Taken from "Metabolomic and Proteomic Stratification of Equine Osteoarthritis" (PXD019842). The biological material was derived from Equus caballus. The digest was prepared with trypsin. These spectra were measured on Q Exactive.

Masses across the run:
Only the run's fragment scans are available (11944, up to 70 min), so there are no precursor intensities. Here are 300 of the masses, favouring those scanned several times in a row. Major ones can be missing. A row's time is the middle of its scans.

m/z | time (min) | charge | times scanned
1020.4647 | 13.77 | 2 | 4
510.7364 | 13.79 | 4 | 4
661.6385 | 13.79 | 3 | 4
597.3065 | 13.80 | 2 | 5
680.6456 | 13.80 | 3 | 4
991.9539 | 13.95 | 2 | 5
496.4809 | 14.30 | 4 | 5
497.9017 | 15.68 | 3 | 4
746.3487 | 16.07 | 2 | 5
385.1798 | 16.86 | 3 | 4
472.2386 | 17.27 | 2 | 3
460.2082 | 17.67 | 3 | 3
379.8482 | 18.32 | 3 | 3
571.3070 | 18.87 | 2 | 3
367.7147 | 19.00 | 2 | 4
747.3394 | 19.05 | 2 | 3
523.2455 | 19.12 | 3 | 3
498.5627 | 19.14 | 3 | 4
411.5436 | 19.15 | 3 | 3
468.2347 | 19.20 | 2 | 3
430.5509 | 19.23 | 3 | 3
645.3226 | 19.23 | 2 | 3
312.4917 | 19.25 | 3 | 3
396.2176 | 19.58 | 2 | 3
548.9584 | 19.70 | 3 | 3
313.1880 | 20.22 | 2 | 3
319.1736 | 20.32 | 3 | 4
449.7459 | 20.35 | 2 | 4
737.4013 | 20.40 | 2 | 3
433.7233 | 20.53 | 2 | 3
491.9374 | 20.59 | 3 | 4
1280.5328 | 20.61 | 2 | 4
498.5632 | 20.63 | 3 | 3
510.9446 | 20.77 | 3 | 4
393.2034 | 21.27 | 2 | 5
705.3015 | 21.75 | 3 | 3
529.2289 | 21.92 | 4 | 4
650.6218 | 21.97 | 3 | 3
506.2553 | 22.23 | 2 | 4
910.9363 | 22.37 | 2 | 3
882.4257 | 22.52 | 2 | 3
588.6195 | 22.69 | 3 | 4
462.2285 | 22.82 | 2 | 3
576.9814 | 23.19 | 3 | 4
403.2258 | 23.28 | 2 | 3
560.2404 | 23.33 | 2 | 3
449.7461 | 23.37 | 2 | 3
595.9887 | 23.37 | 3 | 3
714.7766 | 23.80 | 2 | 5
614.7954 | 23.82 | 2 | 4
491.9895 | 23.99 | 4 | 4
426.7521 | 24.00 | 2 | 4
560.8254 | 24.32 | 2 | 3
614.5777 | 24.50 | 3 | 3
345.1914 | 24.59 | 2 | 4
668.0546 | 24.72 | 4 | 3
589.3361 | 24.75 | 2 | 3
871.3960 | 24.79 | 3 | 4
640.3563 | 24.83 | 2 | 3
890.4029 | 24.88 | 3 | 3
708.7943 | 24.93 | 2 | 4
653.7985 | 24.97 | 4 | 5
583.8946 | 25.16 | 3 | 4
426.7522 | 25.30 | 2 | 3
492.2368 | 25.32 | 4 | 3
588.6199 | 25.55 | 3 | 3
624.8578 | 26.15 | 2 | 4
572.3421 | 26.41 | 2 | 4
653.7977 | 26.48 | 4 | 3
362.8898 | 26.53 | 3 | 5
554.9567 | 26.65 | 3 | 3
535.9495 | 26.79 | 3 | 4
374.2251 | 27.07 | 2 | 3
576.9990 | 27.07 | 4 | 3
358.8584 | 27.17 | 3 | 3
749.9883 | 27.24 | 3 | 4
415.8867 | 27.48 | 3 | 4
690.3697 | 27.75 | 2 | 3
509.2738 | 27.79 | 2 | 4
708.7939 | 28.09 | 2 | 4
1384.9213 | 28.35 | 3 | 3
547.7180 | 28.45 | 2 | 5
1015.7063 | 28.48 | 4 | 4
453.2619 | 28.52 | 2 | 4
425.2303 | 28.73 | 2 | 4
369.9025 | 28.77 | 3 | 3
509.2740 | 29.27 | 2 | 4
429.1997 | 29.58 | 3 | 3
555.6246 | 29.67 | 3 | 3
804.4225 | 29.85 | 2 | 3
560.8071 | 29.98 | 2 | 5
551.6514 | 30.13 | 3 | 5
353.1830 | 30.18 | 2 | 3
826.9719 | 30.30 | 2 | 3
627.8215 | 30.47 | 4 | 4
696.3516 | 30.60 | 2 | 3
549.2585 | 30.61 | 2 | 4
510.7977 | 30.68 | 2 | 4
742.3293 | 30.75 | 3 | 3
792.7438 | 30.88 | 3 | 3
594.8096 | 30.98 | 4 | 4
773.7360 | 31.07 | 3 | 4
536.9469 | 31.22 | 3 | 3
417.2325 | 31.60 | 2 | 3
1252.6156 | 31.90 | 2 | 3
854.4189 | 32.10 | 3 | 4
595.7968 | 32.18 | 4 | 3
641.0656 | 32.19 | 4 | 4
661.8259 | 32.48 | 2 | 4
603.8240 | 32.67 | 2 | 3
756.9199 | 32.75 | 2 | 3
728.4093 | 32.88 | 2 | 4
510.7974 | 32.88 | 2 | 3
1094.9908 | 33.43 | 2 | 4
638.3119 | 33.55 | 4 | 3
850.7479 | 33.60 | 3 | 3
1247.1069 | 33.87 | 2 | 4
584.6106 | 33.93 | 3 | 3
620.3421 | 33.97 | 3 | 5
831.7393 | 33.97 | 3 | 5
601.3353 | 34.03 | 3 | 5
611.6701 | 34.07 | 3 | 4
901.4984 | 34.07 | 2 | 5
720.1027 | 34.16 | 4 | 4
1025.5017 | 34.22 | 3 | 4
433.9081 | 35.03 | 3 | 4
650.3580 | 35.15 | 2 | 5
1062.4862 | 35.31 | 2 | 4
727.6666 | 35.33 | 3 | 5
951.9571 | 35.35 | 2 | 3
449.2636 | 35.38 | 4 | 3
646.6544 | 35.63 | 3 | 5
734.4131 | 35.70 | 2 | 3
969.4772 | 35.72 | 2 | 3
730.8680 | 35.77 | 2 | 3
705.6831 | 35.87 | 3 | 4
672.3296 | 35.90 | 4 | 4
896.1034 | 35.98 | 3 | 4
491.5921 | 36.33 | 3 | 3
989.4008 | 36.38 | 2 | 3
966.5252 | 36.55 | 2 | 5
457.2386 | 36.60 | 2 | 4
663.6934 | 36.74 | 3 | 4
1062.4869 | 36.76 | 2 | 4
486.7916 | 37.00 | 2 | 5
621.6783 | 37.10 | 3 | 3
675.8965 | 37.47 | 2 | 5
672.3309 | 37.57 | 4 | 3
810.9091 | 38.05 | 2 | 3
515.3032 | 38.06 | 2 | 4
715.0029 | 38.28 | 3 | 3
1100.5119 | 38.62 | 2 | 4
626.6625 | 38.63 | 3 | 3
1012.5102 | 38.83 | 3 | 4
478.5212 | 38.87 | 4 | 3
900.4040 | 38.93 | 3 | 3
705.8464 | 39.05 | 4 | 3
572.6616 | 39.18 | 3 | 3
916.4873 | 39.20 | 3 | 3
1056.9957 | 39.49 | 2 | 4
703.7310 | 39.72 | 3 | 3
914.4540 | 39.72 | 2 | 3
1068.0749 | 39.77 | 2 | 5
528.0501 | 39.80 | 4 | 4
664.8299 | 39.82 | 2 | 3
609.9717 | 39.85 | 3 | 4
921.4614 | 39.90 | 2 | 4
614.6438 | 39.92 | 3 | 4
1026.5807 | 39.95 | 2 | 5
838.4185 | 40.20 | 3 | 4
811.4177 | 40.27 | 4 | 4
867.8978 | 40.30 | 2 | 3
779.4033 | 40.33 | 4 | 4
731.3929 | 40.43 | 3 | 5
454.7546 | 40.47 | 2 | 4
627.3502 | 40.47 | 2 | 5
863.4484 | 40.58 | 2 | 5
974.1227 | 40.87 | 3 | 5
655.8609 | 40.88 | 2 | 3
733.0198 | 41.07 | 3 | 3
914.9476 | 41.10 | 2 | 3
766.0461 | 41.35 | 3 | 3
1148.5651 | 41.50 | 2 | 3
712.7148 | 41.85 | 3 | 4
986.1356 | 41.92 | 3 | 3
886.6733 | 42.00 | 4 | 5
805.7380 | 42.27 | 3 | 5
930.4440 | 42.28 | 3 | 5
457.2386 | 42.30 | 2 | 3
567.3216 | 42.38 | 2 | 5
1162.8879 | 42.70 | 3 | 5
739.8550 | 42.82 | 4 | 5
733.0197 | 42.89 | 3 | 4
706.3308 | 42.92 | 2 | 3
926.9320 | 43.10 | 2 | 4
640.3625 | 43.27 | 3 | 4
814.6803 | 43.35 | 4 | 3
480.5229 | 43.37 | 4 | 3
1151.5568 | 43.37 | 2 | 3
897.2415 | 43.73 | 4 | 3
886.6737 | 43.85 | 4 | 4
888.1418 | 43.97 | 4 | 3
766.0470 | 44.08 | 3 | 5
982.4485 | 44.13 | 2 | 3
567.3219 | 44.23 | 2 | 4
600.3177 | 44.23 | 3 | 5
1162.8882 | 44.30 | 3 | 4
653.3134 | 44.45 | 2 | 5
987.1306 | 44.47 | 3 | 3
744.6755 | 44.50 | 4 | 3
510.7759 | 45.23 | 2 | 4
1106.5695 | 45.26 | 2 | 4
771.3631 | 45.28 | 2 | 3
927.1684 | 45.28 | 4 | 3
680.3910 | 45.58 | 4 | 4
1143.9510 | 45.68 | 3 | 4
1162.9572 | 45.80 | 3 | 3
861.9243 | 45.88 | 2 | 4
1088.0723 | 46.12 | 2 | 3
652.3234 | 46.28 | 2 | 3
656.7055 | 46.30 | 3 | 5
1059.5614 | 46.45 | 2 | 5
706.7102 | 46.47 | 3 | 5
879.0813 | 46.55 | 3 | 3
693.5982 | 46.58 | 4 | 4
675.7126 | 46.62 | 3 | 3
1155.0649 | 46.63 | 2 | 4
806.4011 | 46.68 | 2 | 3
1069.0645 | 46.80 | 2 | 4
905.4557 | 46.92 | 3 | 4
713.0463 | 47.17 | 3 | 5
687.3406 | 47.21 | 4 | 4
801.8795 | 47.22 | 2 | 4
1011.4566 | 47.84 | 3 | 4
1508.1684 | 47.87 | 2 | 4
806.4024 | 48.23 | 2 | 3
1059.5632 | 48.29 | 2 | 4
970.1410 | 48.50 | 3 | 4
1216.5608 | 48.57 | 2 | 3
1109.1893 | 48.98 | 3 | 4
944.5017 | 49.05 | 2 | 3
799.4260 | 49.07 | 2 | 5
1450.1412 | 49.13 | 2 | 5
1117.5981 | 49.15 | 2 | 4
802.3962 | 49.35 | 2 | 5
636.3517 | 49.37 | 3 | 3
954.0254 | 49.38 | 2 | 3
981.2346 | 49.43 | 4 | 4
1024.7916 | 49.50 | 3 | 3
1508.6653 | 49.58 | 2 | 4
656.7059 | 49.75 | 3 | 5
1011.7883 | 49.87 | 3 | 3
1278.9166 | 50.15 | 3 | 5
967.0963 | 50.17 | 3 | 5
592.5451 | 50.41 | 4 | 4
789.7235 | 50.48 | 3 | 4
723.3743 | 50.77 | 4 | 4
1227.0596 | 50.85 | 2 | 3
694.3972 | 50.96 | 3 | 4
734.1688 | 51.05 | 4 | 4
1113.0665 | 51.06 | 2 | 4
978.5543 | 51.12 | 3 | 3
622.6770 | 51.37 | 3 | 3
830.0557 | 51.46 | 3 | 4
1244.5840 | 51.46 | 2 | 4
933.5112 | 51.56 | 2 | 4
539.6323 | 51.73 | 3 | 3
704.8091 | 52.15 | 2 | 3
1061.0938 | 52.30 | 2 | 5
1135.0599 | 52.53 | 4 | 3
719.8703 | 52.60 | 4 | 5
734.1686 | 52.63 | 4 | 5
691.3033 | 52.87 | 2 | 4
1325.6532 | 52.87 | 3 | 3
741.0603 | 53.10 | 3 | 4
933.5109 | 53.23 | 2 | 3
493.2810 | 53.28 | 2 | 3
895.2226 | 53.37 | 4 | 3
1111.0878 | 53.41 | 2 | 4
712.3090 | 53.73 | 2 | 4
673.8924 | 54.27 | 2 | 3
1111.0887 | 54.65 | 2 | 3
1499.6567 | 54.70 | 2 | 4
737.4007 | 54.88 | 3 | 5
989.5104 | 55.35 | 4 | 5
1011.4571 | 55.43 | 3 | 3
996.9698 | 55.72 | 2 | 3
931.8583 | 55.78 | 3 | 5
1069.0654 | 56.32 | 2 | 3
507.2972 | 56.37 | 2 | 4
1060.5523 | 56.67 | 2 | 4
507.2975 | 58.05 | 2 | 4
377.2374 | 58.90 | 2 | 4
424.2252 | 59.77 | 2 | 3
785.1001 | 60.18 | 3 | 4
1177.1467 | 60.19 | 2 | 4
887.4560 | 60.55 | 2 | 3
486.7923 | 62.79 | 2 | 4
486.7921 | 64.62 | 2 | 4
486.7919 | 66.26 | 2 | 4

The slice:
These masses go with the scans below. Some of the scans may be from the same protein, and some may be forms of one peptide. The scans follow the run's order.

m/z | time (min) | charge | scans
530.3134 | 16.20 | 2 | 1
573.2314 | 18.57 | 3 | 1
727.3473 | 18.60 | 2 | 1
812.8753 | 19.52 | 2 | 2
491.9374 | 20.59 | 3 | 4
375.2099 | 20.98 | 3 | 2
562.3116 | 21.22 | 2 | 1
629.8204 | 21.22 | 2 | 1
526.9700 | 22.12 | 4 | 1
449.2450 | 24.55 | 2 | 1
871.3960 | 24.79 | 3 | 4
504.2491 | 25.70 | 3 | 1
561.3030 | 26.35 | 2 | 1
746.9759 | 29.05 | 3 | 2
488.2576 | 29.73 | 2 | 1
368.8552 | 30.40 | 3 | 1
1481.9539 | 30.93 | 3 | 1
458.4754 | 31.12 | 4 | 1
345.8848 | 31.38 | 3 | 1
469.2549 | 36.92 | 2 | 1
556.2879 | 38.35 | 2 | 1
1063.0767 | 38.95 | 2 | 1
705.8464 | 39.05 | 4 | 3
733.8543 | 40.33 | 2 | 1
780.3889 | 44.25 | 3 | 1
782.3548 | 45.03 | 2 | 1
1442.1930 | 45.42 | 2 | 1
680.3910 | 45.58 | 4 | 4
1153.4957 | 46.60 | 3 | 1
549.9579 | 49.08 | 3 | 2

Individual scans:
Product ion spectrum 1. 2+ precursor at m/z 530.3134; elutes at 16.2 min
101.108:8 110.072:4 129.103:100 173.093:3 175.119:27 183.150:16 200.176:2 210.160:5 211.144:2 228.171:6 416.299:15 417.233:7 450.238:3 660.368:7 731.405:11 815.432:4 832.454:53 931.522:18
Candidate: KVTAEDLKR
Probability correct: 99%
What each peak is: 101.108: a1; 173.093: int. TA; 175.119: y1; 200.176: a2; 210.160: b2-H2O; 211.144: b2-NH3; 228.171: b2; 416.299: y3; 660.368: y5; 731.405: y6; 815.432: y7-NH3; 832.454: y7; 931.522: y8

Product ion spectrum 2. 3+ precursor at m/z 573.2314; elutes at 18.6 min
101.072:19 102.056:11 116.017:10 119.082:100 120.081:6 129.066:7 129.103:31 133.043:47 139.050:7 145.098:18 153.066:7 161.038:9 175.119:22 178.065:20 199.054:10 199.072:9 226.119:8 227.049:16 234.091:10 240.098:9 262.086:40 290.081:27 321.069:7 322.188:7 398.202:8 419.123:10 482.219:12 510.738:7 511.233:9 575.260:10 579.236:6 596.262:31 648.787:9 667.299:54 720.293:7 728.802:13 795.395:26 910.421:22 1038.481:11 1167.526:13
Candidate: TC[+57.0215]C[+57.0215]EEQDKANC[+57.0215]FR
Probability correct: 99%
What each peak is: 101.072: Q immonium; 102.056: E immonium; 120.081: F immonium; 133.043: C(cam) immonium; 175.119: y1; 234.091: a2; 262.086: b2; 290.081: int. C[+57.0215]E; 321.069: int. C[+57.0215]C[+57.0215]; 322.188: y2; 398.202: y6 2+; 419.123: int. C[+57.0215]EE; 482.219: y3; 510.738: y8-H2O 2+; 511.233: y8-NH3 2+; 575.260: y9-H2O 2+; 579.236: y4-NH3; 596.262: y4; 648.787: y10 2+; 667.299: y5; 720.293: y11-NH3 2+; 728.802: y11 2+; 795.395: y6; 910.421: y7; 1038.481: y8; 1167.526: y9

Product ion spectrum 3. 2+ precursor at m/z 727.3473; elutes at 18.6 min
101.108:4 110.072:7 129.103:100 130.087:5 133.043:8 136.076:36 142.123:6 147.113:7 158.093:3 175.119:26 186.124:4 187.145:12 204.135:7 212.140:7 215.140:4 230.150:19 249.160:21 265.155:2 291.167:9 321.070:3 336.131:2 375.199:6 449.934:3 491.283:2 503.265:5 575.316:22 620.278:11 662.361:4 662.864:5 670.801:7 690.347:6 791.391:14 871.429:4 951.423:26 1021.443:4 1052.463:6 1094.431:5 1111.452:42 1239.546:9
Candidate: ITKC[+57.0215]C[+57.0215]TDSLAER
Probability correct: 99%
What each peak is: 101.108: K immonium; 133.043: C(cam) immonium; 158.093: y1-NH3; 175.119: y1; 187.145: a2; 212.140: int. TK-H2O; 215.140: b2; 230.150: int. TK; 321.070: int. C[+57.0215]C[+57.0215]; 375.199: y3; 503.265: b4; 575.316: y5; 620.278: y10 2+; 670.801: y11 2+; 690.347: y6; 791.391: y7; 951.423: y8; 1094.431: y9-NH3; 1111.452: y9; 1239.546: y10

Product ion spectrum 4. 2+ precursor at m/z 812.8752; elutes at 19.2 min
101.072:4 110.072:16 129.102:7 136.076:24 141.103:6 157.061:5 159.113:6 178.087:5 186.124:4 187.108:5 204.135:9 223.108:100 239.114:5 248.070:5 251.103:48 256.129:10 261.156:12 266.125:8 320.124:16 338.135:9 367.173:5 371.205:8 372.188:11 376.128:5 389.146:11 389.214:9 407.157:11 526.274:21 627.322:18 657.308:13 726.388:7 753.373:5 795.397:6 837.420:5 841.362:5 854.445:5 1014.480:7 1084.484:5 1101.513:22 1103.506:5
Candidate: no peptide assigned

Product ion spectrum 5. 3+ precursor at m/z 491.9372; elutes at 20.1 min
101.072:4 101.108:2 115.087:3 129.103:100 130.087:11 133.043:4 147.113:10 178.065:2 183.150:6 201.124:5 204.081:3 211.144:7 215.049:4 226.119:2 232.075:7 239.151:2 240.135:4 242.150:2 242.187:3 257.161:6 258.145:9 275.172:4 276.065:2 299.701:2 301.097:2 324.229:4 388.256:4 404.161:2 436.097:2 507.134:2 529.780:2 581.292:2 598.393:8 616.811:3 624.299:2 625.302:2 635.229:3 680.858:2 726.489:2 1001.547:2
Candidate: LKAC[+57.0215]C[+57.0215]DKPLLQK
Probability correct: 99%
What each peak is: 101.072: Q immonium; 101.108: K immonium; 129.103: y1-H2O; 130.087: y1-NH3; 133.043: C(cam) immonium; 147.113: y1; 242.187: b2; 257.161: y2-H2O; 258.145: y2-NH3; 275.172: y2; 299.701: y5 2+; 324.229: int. PLL; 388.256: y3; 404.161: int. C[+57.0215]DK; 436.097: int. C[+57.0215]C[+57.0215]D; 507.134: int. AC[+57.0215]C[+57.0215]D; 581.292: y9 2+; 598.393: y5; 616.811: y10 2+; 680.858: y11 2+; 726.489: y6; 1001.547: y8

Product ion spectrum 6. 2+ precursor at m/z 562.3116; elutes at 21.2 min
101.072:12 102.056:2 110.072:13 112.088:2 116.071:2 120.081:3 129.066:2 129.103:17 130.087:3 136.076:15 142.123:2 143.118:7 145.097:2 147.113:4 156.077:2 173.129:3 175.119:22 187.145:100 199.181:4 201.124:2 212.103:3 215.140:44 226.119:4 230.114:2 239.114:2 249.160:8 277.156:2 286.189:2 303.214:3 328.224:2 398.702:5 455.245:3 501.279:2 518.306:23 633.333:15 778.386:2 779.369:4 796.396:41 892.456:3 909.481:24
Candidate: TLIYDTNKR
Probability correct: 99%
What each peak is: 112.088: R-NH3 immonium; 136.076: Y immonium; 175.119: y1; 187.145: a2; 215.140: b2; 249.160: int. IY-CO; 277.156: int. IY; 286.189: y2-NH3; 303.214: y2; 328.224: b3; 398.702: y6 2+; 455.245: y7 2+; 501.279: y4-NH3; 518.306: y4; 633.333: y5; 778.386: y6-H2O; 779.369: y6-NH3; 796.396: y6; 892.456: y7-NH3; 909.481: y7

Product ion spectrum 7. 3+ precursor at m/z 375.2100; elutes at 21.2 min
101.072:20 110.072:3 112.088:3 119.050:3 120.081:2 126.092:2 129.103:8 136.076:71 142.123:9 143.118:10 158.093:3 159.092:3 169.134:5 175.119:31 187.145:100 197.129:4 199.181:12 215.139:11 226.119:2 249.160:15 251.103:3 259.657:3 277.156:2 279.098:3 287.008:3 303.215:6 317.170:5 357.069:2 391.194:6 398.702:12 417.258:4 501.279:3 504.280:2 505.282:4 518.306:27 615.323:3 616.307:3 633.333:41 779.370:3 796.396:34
The same neutral mass as scan 6, in a different charge state and at about the same time. Shared peaks include that scan's b2, y1, y2, y4, y5, y6 and y6 2+.
Candidate: TLIYDTNKR
Probability correct: 99%
What each peak is: 112.088: R-NH3 immonium; 136.076: Y immonium; 158.093: y1-NH3; 175.119: y1; 187.145: a2; 197.129: b2-H2O; 215.139: b2; 249.160: int. IY-CO; 251.103: int. YD-CO; 259.657: y4 2+; 277.156: int. IY; 279.098: int. YD; 303.215: y2; 317.170: y5 2+; 398.702: y6 2+; 417.258: y3; 501.279: y4-NH3; 518.306: y4; 615.323: y5-H2O; 616.307: y5-NH3; 633.333: y5; 779.370: y6-NH3; 796.396: y6

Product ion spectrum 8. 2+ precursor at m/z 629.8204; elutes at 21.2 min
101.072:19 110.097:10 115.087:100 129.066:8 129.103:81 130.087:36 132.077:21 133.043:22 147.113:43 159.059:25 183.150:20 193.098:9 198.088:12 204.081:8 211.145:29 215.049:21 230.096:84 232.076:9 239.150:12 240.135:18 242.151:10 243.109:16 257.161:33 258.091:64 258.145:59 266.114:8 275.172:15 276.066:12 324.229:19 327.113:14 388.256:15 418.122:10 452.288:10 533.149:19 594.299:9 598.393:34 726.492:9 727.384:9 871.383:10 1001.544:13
Against scan 5, this peptide measures about 215.16 Da lighter. Recurring here: that scan's y1, y2, y3, y5, y6 and y8.
Candidate: [+26.0157]-AC[+57.0215]C[+57.0215]DKPLLQK
Probability correct: 90%
What each peak is: 101.072: Q immonium; 129.103: y1-H2O; 130.087: y1-NH3; 133.043: C(cam) immonium; 147.113: y1; 183.150: int. PL-CO; 211.145: int. PL; 230.096: a2; 242.151: int. LQ; 257.161: y2-H2O; 258.091: b2; 258.145: y2-NH3; 275.172: y2; 276.066: int. C[+57.0215]D; 324.229: int. PLL; 388.256: y3; 418.122: b3; 452.288: int. PLLQ; 533.149: b4; 598.393: y5; 726.492: y6; 871.383: b7; 1001.544: y8

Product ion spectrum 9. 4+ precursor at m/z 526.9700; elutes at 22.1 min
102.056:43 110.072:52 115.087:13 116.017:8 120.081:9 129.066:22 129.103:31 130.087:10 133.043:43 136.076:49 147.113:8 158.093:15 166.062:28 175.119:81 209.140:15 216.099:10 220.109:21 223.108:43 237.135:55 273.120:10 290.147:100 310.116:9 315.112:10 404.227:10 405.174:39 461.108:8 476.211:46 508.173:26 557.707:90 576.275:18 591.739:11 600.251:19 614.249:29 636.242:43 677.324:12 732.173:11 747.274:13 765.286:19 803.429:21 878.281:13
Candidate: VHKEC[+57.0215]C[+47.9847]HGDLLEC[+57.0215]ADDR
Probability correct: 80%
What each peak is: 102.056: E immonium; 110.072: H immonium; 133.043: C(cam) immonium; 158.093: y1-NH3; 175.119: y1; 209.140: a2; 237.135: b2; 273.120: y2-NH3; 290.147: y2; 310.116: int. HGD; 405.174: y3; 461.108: int. C[+47.9847]HGD; 476.211: y4; 557.707: b9 2+; 614.249: b10 2+; 636.242: y5; 747.274: y6-H2O; 765.286: y6

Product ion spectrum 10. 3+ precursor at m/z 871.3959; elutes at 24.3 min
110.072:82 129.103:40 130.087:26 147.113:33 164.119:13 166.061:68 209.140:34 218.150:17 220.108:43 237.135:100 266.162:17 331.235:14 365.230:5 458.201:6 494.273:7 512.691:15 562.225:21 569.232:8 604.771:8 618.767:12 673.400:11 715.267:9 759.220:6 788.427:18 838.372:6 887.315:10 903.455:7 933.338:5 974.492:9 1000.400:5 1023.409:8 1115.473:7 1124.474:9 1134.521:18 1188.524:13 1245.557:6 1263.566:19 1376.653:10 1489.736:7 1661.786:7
Candidate: VHKEC[+57.0215]C[+57.0215]HGDLLEC[+57.0215]ADDRADLAK
Probability correct: 99%
What each peak is: 110.072: H immonium; 129.103: y1-H2O; 130.087: y1-NH3; 147.113: y1; 209.140: a2; 218.150: y2; 237.135: b2; 266.162: int. HK; 331.235: y3; 365.230: b3; 458.201: int. ADDR; 494.273: b4; 562.225: b9 2+; 618.767: b10 2+; 673.400: y6; 788.427: y7; 838.372: y21 3+; 903.455: y8; 974.492: y9; 1115.473: y19-H2O 2+; 1124.474: y19 2+; 1134.521: y10; 1188.524: y20 2+; 1245.557: y11-H2O; 1263.566: y11; 1376.653: y12; 1489.736: y13; 1661.786: y15

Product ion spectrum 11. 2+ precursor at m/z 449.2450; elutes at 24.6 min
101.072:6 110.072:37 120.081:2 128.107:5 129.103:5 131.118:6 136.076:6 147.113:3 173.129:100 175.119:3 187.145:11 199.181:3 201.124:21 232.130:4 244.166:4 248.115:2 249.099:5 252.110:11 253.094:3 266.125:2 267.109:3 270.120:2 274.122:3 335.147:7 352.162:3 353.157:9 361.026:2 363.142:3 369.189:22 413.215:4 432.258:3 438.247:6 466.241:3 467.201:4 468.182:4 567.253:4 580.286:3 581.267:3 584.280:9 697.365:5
Candidate: SLISQHNV
Probability correct: 60%
What each peak is: 101.072: Q immonium; 110.072: H immonium; 173.129: a2; 201.124: b2; 232.130: y2; 252.110: int. HN; 266.125: int. QH; 335.147: int. SQH-H2O; 352.162: y3-NH3; 353.157: int. SQH; 369.189: y3; 466.241: int. ISQH; 467.201: int. SQHN; 567.253: y5-NH3; 584.280: y5; 697.365: y6

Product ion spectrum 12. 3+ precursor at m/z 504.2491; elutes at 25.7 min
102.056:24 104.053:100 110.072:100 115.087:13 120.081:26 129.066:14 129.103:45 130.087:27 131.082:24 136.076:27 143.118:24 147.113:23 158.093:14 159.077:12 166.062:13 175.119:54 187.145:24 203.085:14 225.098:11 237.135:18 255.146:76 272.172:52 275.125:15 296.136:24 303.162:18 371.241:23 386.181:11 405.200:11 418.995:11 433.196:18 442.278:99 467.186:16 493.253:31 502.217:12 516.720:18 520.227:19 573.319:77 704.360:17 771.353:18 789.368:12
Candidate: SAHHSLSSMMAVPR
Probability correct: 99%
What each peak is: 104.053: M immonium; 110.072: H immonium; 131.082: a2; 158.093: y1-NH3; 159.077: b2; 175.119: y1; 203.085: int. MA; 225.098: int. HS; 255.146: y2-NH3; 272.172: y2; 275.125: int. HH; 296.136: b3; 371.241: y3; 405.200: a4; 433.196: b4; 442.278: y4; 502.217: b5-H2O; 520.227: b5; 573.319: y5; 704.360: y6; 789.368: b8-H2O

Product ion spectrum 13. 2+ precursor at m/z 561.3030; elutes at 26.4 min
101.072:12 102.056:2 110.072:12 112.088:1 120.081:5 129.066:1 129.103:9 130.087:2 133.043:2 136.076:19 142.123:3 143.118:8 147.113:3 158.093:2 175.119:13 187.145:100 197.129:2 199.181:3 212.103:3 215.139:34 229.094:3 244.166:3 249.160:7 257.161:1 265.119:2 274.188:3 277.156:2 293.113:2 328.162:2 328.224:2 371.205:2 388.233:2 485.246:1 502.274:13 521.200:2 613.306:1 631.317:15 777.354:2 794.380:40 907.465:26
Candidate: TLIYGVNE[+57.0215]R
Probability correct: 70%
What each peak is: 112.088: R-NH3 immonium; 136.076: Y immonium; 158.093: y1-NH3; 175.119: y1; 187.145: a2; 197.129: b2-H2O; 215.139: b2; 249.160: int. IY-CO; 277.156: int. IY; 328.224: b3; 613.306: y5-H2O; 631.317: y5; 777.354: y6-NH3; 794.380: y6; 907.465: y7

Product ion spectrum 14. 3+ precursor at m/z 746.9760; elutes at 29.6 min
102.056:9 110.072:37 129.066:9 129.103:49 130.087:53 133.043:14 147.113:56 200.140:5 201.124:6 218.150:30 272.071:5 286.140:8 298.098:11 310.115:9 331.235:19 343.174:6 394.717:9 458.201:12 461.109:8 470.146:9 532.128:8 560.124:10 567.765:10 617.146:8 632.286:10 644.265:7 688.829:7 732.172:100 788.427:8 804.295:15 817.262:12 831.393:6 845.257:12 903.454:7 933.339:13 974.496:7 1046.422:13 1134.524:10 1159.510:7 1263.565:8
Against scan 10, this peptide measures about 373.26 Da lighter. Recurring here: scan 10's y1, y2, y3, y7, y8, y9, y10 and y11.
Candidate: EC[+57.0215]C[+47.9847]HGDLLEC[+57.0215]ADDRADLAK
Probability correct: 85%
What each peak is: 102.056: a1; 110.072: H immonium; 129.103: y1-H2O; 130.087: y1-NH3; 133.043: C(cam) immonium; 147.113: y1; 200.140: y2-H2O; 201.124: y2-NH3; 218.150: y2; 272.071: b2-H2O; 286.140: int. GDL; 310.115: int. HGD; 331.235: y3; 343.174: int. DRA; 394.717: y7 2+; 458.201: int. ADDR; 461.109: int. C[+47.9847]HGD; 560.124: b4-H2O; 567.765: y10 2+; 617.146: b5-H2O; 632.286: y11 2+; 688.829: y12 2+; 732.172: b6-H2O; 788.427: y7; 831.393: y15 2+; 845.257: b7-H2O; 903.454: y8; 974.496: y9; 1134.524: y10; 1263.565: y11

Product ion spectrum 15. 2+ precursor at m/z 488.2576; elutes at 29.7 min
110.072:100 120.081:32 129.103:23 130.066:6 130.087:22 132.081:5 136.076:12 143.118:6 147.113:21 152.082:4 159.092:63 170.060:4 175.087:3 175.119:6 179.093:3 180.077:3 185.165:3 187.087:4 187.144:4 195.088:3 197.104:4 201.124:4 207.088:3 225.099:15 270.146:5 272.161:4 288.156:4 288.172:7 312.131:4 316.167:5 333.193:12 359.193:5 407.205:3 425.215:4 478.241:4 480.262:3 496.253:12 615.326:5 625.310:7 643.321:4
Candidate: HSSLAFWK
Probability correct: 99%
What each peak is: 110.072: H immonium; 120.081: F immonium; 129.103: y1-H2O; 130.087: y1-NH3; 147.113: y1; 159.092: W immonium; 197.104: a2; 201.124: int. SL; 207.088: b2-H2O; 225.099: b2; 270.146: int. SSL-H2O; 272.161: int. SLA; 288.156: int. SSL; 312.131: b3; 316.167: y2-NH3; 333.193: y2; 359.193: int. SSLA; 407.205: b4-H2O; 425.215: b4; 478.241: b5-H2O; 480.262: y3; 496.253: b5; 615.326: a6; 625.310: b6-H2O; 643.321: b6

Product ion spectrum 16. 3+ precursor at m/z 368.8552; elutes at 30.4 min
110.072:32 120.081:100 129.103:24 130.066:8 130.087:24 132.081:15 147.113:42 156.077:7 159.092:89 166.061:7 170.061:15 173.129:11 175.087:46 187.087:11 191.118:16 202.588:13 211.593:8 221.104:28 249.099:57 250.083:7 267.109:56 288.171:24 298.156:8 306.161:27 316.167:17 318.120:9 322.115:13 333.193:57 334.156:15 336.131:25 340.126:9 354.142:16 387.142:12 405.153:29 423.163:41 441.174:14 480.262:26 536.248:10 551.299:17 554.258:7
Compared with scan 15, the neutral mass is about 129.04 Da heavier. Recurring here: that scan's y1, y2 and y3. Moved by the same mass: that scan's b2 to 354.142 (b3 here), b3 to 441.174 (b4 here), b4 to 554.258 (b5 here).
Candidate: EHSSLAFWK
Probability correct: 99%
What each peak is: 110.072: H immonium; 120.081: F immonium; 129.103: y1-H2O; 130.087: y1-NH3; 147.113: y1; 159.092: W immonium; 249.099: b2-H2O; 267.109: b2; 306.161: int. FW-CO; 316.167: y2-NH3; 333.193: y2; 334.156: int. FW; 336.131: b3-H2O; 354.142: b3; 423.163: b4-H2O; 441.174: b4; 480.262: y3; 536.248: b5-H2O; 551.299: y4; 554.258: b5

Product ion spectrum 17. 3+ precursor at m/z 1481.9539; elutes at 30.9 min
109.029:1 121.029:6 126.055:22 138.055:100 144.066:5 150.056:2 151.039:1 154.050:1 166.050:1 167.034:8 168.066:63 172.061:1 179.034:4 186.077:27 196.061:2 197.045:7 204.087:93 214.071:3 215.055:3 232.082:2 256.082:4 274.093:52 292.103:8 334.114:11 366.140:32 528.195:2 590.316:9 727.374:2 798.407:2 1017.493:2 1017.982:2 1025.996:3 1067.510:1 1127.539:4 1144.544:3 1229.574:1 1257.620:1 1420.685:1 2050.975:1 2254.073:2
Candidate: SSLNQTYIC[+57.0215]SVAHPASSTK with an N-glycan of about 2393 Da, composition not settled
Probability correct: 90%
What each peak is: 138.055: HexNAc fragment oxonium; 144.066: HexNAc fragment oxonium; 168.066: HexNAc-2H2O oxonium; 186.077: HexNAc-H2O oxonium; 204.087: HexNAc oxonium; 274.093: NeuAc-H2O oxonium; 292.103: NeuAc oxonium; 366.140: HexHexNAc oxonium; 528.195: Hex2HexNAc oxonium; 590.316: y6; 727.374: y7; 798.407: y8; 1025.996: Y0 2+; 1127.539: Y1 2+; 1144.544: y11; 1257.620: y12; 1420.685: y13; 2050.975: Y0; 2254.073: Y1

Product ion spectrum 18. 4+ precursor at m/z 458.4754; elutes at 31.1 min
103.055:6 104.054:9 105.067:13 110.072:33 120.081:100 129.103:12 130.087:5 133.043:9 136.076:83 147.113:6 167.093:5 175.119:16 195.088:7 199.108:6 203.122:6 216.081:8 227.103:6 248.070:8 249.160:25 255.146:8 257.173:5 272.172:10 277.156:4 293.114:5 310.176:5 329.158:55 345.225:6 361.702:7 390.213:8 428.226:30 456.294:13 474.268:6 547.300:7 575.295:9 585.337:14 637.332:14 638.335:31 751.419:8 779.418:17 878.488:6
Candidate: RGDVFSC[+57.0215]MVGHEALPR
Probability correct: 99%
What each peak is: 104.054: M immonium; 110.072: H immonium; 120.081: F immonium; 133.043: C(cam) immonium; 167.093: int. GH-CO; 175.119: y1; 195.088: int. GH; 248.070: int. SC[+57.0215]; 255.146: y2-NH3; 272.172: y2; 329.158: b3; 361.702: y6 2+; 390.213: y7 2+; 428.226: b4; 456.294: y4; 547.300: a5; 575.295: b5; 585.337: y5; 779.418: y7; 878.488: y8

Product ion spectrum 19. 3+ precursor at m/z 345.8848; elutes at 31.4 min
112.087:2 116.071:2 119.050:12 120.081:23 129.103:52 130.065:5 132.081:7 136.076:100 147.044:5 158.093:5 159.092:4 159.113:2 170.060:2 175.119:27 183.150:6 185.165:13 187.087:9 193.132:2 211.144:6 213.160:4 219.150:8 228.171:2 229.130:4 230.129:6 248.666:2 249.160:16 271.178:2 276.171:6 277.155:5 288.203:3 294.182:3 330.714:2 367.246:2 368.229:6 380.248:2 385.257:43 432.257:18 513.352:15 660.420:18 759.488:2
Candidate: YLVFKPLR
Probability correct: 99%
What each peak is: 112.087: R-NH3 immonium; 120.081: F immonium; 136.076: Y immonium; 158.093: y1-NH3; 175.119: y1; 183.150: int. PL-CO; 185.165: int. LV-CO; 193.132: y3 2+; 211.144: int. PL; 213.160: int. LV; 248.666: y4-NH3 2+; 249.160: a2; 271.178: y2-NH3; 276.171: int. FK; 277.155: b2; 288.203: y2; 330.714: y5 2+; 367.246: y3-H2O; 368.229: y3-NH3; 380.248: y6 2+; 385.257: y3; 513.352: y4; 660.420: y5; 759.488: y6

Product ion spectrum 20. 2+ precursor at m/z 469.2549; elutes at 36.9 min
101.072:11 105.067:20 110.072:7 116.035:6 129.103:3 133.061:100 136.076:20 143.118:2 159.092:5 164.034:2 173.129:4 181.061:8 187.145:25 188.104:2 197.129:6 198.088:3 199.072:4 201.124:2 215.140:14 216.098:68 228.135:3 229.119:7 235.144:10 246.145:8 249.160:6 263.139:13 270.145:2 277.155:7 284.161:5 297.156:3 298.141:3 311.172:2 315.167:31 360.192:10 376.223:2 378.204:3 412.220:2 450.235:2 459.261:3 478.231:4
Candidate: SQVYLTLN
Probability correct: 98%
What each peak is: 101.072: Q immonium; 116.035: y1-NH3; 133.061: y1; 136.076: Y immonium; 187.145: int. LT-CO; 188.104: a2; 197.129: int. LT-H2O; 198.088: b2-H2O; 199.072: b2-NH3; 215.140: int. LT; 216.098: b2; 228.135: y2-H2O; 229.119: y2-NH3; 235.144: int. VY-CO; 246.145: y2; 249.160: int. YL-CO; 263.139: int. VY; 277.155: int. YL; 297.156: b3-H2O; 298.141: b3-NH3; 315.167: b3; 360.192: int. YLT-H2O; 376.223: int. VYL; 378.204: int. YLT; 450.235: a4; 478.231: b4

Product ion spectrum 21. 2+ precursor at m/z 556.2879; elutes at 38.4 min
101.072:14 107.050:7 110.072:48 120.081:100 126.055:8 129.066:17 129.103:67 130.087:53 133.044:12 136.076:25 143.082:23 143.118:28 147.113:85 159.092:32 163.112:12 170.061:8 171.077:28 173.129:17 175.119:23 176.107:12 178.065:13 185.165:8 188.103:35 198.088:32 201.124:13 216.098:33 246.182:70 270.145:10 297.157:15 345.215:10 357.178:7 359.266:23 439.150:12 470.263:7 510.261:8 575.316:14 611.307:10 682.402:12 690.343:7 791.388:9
Candidate: NTVSVTC[+47.9847]LVK
Probability correct: 90%
What each peak is: 129.103: y1-H2O; 130.087: y1-NH3; 147.113: y1; 188.103: a2; 198.088: b2-H2O; 216.098: b2; 246.182: y2; 297.157: b3-H2O; 359.266: y3; 439.150: int. SVTC[+47.9847]; 510.261: y4; 611.307: y5

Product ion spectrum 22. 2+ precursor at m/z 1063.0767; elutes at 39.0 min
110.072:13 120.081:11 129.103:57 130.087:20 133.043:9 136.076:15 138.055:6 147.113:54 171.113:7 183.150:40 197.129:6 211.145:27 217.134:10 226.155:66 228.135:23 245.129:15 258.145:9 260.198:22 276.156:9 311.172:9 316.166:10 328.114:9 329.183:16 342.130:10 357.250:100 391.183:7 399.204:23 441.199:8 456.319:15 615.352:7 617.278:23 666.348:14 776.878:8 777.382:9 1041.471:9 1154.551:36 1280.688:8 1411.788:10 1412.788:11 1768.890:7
Candidate: INTC[+57.0215]PKPDDLPFATVVPLK
Probability correct: 99%
What each peak is: 120.081: F immonium; 129.103: y1-H2O; 130.087: y1-NH3; 133.043: C(cam) immonium; 147.113: y1; 183.150: int. LP-CO; 197.129: int. VP; 211.145: int. LP; 217.134: int. PF-CO; 226.155: int. PK; 228.135: b2; 245.129: int. PF; 260.198: y2; 311.172: b3-H2O; 316.166: int. PFA; 328.114: int. PDD; 329.183: b3; 357.250: y3; 441.199: int. PDDL; 456.319: y4; 615.352: int. PFATVV; 666.348: int. PKPDDL; 776.878: b14-H2O 2+; 777.382: b14-H2O 2+ iso1; 1041.471: b9; 1154.551: b10; 1411.788: y13; 1412.788: y13 iso1; 1768.890: b16

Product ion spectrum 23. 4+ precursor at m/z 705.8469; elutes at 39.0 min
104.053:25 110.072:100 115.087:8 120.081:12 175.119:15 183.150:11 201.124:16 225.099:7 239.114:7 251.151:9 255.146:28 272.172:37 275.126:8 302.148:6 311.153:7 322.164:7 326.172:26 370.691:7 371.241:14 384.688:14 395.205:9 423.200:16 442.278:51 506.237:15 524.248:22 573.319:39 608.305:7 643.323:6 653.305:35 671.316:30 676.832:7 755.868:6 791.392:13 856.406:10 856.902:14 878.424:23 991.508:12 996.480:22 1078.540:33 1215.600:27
Compared with scan 12, the neutral mass is about 1309.63 Da heavier. Shared peaks include that scan's y1, y2, y3, y4 and y5.
Candidate: GDIHTFPLDLSNSAHHSLSSMMAVPR
Probability correct: 99%
What each peak is: 104.053: M immonium; 110.072: H immonium; 120.081: F immonium; 175.119: y1; 201.124: int. LS; 225.099: int. HS; 239.114: int. HT; 251.151: int. IH; 255.146: y2-NH3; 272.172: y2; 275.126: int. HH; 326.172: int. PLD; 371.241: y3; 384.688: b7 2+; 395.205: a4; 423.200: b4; 442.278: y4; 506.237: b5-H2O; 524.248: b5; 573.319: y5; 608.305: y11 2+; 643.323: a6; 653.305: b6-H2O; 671.316: b6; 676.832: y12 2+; 755.868: y14 2+; 791.392: y7; 856.406: y16 2+; 856.902: y16 2+ iso1; 878.424: y8; 991.508: y9; 996.480: b9; 1078.540: y10; 1215.600: y11

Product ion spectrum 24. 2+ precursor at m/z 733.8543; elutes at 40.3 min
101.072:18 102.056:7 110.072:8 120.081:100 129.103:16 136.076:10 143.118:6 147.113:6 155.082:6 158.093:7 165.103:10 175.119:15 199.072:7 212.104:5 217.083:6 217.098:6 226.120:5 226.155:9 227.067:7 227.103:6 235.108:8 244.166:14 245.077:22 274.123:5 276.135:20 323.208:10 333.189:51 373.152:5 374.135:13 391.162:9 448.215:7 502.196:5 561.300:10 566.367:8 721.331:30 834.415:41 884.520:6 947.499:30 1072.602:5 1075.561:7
Candidate: EDFQLLC[+57.0215]LDGTR
Probability correct: 99%
What each peak is: 101.072: Q immonium; 102.056: a1; 120.081: F immonium; 158.093: y1-NH3; 175.119: y1; 217.083: a2; 227.067: b2-H2O; 245.077: b2; 274.123: int. LC[+57.0215]; 276.135: int. FQ; 333.189: y3; 374.135: b3-H2O; 391.162: int. DFQ; 448.215: y4; 502.196: b4-H2O; 561.300: y5; 721.331: y6; 834.415: y7; 947.499: y8; 1075.561: y9

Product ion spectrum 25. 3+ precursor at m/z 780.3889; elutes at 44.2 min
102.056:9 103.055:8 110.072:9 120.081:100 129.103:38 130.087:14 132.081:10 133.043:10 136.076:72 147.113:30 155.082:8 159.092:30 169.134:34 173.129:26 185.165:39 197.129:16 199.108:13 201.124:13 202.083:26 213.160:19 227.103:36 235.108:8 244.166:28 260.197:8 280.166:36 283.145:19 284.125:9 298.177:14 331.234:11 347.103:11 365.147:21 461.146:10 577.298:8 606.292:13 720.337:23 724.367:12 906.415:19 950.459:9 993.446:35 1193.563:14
Candidate: LVSNYFPEPVTVSWNC[+57.0215]DALK
Probability correct: 99%
What each peak is: 102.056: E immonium; 120.081: F immonium; 129.103: y1-H2O; 130.087: y1-NH3; 133.043: C(cam) immonium; 136.076: Y immonium; 147.113: y1; 159.092: W immonium; 169.134: int. PV-CO; 173.129: int. VT-CO; 185.165: a2; 197.129: int. PV; 199.108: int. PE-CO; 201.124: int. VT; 202.083: int. SN; 213.160: b2; 227.103: int. PE; 260.197: y2; 280.166: int. PVT-H2O; 298.177: int. PVT; 331.234: y3; 347.103: int. C[+57.0215]DA; 365.147: int. SNY; 461.146: int. NC[+57.0215]DA; 577.298: b5; 606.292: y5; 720.337: y6; 724.367: b6; 906.415: y7; 950.459: b8; 993.446: y8; 1193.563: y10

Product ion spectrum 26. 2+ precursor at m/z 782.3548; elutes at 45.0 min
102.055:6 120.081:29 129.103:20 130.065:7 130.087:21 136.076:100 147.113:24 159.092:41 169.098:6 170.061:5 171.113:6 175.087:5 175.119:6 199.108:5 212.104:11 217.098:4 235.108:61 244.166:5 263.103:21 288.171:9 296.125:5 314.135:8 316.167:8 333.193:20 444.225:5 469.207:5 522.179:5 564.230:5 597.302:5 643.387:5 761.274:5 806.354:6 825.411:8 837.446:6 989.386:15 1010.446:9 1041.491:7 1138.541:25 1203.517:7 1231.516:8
Candidate: DFYPTDIDIEWK with a sodium ion in place of a proton (+21.982 Da) (unlocalised)
Probability correct: 90%
What each peak is: 102.055: E immonium; 120.081: F immonium; 129.103: y1-H2O; 130.087: y1-NH3; 136.076: Y immonium; 147.113: y1; 159.092: W immonium; 171.113: int. PT-CO; 199.108: int. PT; 235.108: a2; 263.103: b2; 316.167: y2-NH3; 333.193: y2; 444.225: y3-H2O; 564.230: int. PTD[+21.9819]ID; 761.274: b6; 989.386: b8; 1041.491: y8; 1138.541: y9; 1203.517: a10; 1231.516: b10

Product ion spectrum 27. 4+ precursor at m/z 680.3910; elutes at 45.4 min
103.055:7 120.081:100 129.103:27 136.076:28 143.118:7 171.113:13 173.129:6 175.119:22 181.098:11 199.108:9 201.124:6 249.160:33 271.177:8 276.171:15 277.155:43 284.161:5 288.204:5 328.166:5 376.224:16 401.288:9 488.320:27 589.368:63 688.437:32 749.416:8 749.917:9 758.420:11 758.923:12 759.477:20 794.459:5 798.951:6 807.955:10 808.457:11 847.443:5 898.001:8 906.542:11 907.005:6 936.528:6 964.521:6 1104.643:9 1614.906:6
Against scan 19, the neutral mass is about 1682.90 Da heavier. The peaks in common include that scan's b2, y1 and y2.
Candidate: YLVFKPLREPGQSVPTFAVTSLLR
Probability correct: 99%
What each peak is: 120.081: F immonium; 136.076: Y immonium; 143.118: int. AV-CO; 171.113: int. AV; 173.129: int. VT-CO; 175.119: y1; 181.098: int. PT-H2O; 199.108: int. PT; 201.124: int. VT; 249.160: a2; 271.177: y2-NH3; 276.171: int. FK; 277.155: b2; 284.161: int. SVP; 288.204: y2; 376.224: b3; 401.288: y3; 488.320: y4; 589.368: y5; 688.437: y6; 749.416: b13-H2O 2+; 749.917: b13-H2O 2+ iso1; 758.420: b13 2+; 758.923: b13 2+ iso1; 759.477: y7; 798.951: b14-H2O 2+; 807.955: b14 2+; 808.457: b14 2+ iso1; 898.001: b16-H2O 2+; 906.542: y8; 907.005: b16 2+; 1104.643: y10; 1614.906: b14

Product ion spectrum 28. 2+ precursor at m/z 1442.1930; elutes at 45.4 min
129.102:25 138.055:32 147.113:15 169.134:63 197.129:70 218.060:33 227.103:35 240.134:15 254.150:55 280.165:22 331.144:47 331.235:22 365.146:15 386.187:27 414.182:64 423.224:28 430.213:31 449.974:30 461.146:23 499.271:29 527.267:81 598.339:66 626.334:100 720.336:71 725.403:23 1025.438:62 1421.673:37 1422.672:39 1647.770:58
Candidate: VPVGC[+57.0215]LVSNYFPEPVTVSW[+31.9898]NC[+57.0215]DALK
Probability correct: 40%
What each peak is: 129.102: y1-H2O; 147.113: y1; 169.134: a2; 197.129: b2; 218.060: int. GC[+57.0215]; 227.103: int. PE; 254.150: int. PVG; 331.144: int. GC[+57.0215]L; 331.235: y3; 365.146: int. SNY; 414.182: int. PVGC[+57.0215]; 423.224: int. PEPV; 430.213: int. VGC[+57.0215]L; 461.146: int. NC[+57.0215]DA; 527.267: int. PVGC[+57.0215]L; 598.339: a6; 626.334: b6; 720.336: y6; 725.403: b7; 1025.438: y8; 1421.673: y12; 1422.672: y12 iso1; 1647.770: y14

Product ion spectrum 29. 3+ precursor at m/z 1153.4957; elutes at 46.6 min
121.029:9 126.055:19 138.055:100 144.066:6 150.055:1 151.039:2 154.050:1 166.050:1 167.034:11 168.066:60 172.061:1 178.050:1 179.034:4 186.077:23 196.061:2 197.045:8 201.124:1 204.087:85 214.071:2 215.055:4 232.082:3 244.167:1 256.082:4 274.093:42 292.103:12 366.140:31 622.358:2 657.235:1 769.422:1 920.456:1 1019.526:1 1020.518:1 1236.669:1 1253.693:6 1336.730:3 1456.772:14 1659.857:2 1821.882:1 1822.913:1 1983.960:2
Candidate: TVLGN[+2204.7724]FSAFVAK
Probability correct: 90%
What each peak is: 138.055: HexNAc fragment oxonium; 144.066: HexNAc fragment oxonium; 168.066: HexNAc-2H2O oxonium; 186.077: HexNAc-H2O oxonium; 201.124: b2; 204.087: HexNAc oxonium; 274.093: NeuAc-H2O oxonium; 292.103: NeuAc oxonium; 366.140: HexHexNAc oxonium; 622.358: y6; 657.235: HexHexNAcNeuAc oxonium; 769.422: y7; 920.456: b9-NH3; 1019.526: b10-NH3; 1253.693: Y0; 1456.772: Y1; 1659.857: Y2; 1821.882: Y3; 1983.960: Y4

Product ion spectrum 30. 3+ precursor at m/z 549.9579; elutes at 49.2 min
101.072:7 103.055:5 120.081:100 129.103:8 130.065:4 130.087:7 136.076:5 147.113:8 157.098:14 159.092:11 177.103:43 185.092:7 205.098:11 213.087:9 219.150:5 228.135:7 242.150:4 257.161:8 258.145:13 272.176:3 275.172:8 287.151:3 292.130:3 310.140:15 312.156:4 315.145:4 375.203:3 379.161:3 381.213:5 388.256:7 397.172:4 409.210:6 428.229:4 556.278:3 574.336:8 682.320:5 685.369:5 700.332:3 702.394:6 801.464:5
Candidate: GFSPPDVFVQWLQK
Probability correct: 99%
What each peak is: 101.072: Q immonium; 120.081: F immonium; 129.103: y1-H2O; 130.087: y1-NH3; 147.113: y1; 157.098: int. SP-CO; 159.092: W immonium; 177.103: a2; 185.092: int. SP; 205.098: b2; 213.087: int. PD; 228.135: int. VQ; 242.150: int. LQ; 257.161: y2-H2O; 258.145: y2-NH3; 275.172: y2; 287.151: int. QW-CO; 292.130: b3; 310.140: int. PPD; 312.156: int. PDV; 315.145: int. QW; 375.203: int. FVQ; 388.256: y3; 397.172: int. SPPD; 409.210: int. PPDV; 428.229: int. QWL; 556.278: int. PPDVF; 574.336: y4; 682.320: b7-H2O; 685.369: y5-NH3; 700.332: b7; 702.394: y5; 801.464: y6

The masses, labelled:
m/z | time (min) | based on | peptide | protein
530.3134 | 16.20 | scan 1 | KVTAEDLKR | IL1RAP
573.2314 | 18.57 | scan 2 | TC[+57.0215]C[+57.0215]EEQDKANC[+57.0215]FR | AFM
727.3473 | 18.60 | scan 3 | ITKC[+57.0215]C[+57.0215]TDSLAER | ALB
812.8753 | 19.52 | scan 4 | unknown | -
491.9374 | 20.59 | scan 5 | LKAC[+57.0215]C[+57.0215]DKPLLQK | ALB
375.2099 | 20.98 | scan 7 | TLIYDTNKR | a variant or close relative of IGL
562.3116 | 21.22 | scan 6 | TLIYDTNKR | a variant or close relative of IGL
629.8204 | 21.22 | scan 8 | [+26.0157]-AC[+57.0215]C[+57.0215]DKPLLQK | ALB
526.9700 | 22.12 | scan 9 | VHKEC[+57.0215]C[+47.9847]HGDLLEC[+57.0215]ADDR (uncertain) | ALB, if the peptide is right
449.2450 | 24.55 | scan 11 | SLISQHNV (uncertain) | CFI, if the peptide is right
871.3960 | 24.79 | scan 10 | VHKEC[+57.0215]C[+57.0215]HGDLLEC[+57.0215]ADDRADLAK | ALB
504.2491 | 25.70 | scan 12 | SAHHSLSSMMAVPR | IGHM
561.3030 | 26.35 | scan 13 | TLIYGVNE[+57.0215]R (uncertain) | a variant or close relative of IGL, if the peptide is right
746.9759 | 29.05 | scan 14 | EC[+57.0215]C[+47.9847]HGDLLEC[+57.0215]ADDRADLAK | ALB
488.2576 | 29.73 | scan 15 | HSSLAFWK | APOH
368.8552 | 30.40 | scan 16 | EHSSLAFWK | APOH
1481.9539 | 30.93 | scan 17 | SSLNQTYIC[+57.0215]SVAHPASSTK plus an N-glycan near 2393 Da; its composition is open | IGHM
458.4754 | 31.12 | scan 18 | RGDVFSC[+57.0215]MVGHEALPR | Ig-like domain-containing protein (A0A9L0SDG9)
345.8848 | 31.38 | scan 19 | YLVFKPLR | Ig-like domain-containing protein (A0A9L0SDG9)
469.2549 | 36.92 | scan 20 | SQVYLTLN | IGHM
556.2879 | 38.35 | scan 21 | NTVSVTC[+47.9847]LVK | IGHM
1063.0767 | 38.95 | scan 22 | INTC[+57.0215]PKPDDLPFATVVPLK | APOH
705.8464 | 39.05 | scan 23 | GDIHTFPLDLSNSAHHSLSSMMAVPR | IGHM
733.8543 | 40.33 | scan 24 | EDFQLLC[+57.0215]LDGTR | Transferrin (F6PKE1)
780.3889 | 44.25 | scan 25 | LVSNYFPEPVTVSWNC[+57.0215]DALK | IGHM
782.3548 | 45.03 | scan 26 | DFYPTDIDIEWK, carrying a sodium ion in place of a proton (+21.982 Da) at an undetermined site | IGHM
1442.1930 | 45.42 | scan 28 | VPVGC[+57.0215]LVSNYFPEPVTVSW[+31.9898]NC[+57.0215]DALK (only a guess) | IGHM, if the peptide is right
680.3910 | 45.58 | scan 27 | YLVFKPLREPGQSVPTFAVTSLLR | Ig-like domain-containing protein (A0A9L0SDG9)
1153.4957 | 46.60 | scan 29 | TVLGN[+2204.7724]FSAFVAK | ALB
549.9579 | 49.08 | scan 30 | GFSPPDVFVQWLQK | IGHM

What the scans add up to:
- Scans 3, 5, 8, 10, 14 and 29: 6 peptides of Albumin (ALB, P35747). These scans cover residues 264-285, 298-309, 496-507 and 569-580 of its 607 residues. Scan 9 may belong here too.
- Scans 12, 17, 20, 21, 23 and 25: 6 peptides of Immunoglobulin heavy constant mu (IGHM, H9GZQ9). These scans cover residues 95-102, 157-221 and 368-377 of its 525 residues. Scan 28 may belong here too.
- Scans 15, 16 and 22: 3 peptides of Beta-2-glycoprotein 1 (APOH, F6Z041). These scans cover residues 20-38 and 328-336 of its 345 residues.
- Scans 18, 19 and 27: 3 peptides of Ig-like domain-containing protein (A0A9L0SDG9). These scans cover residues 308-331 and 339-354 of its 385 residues.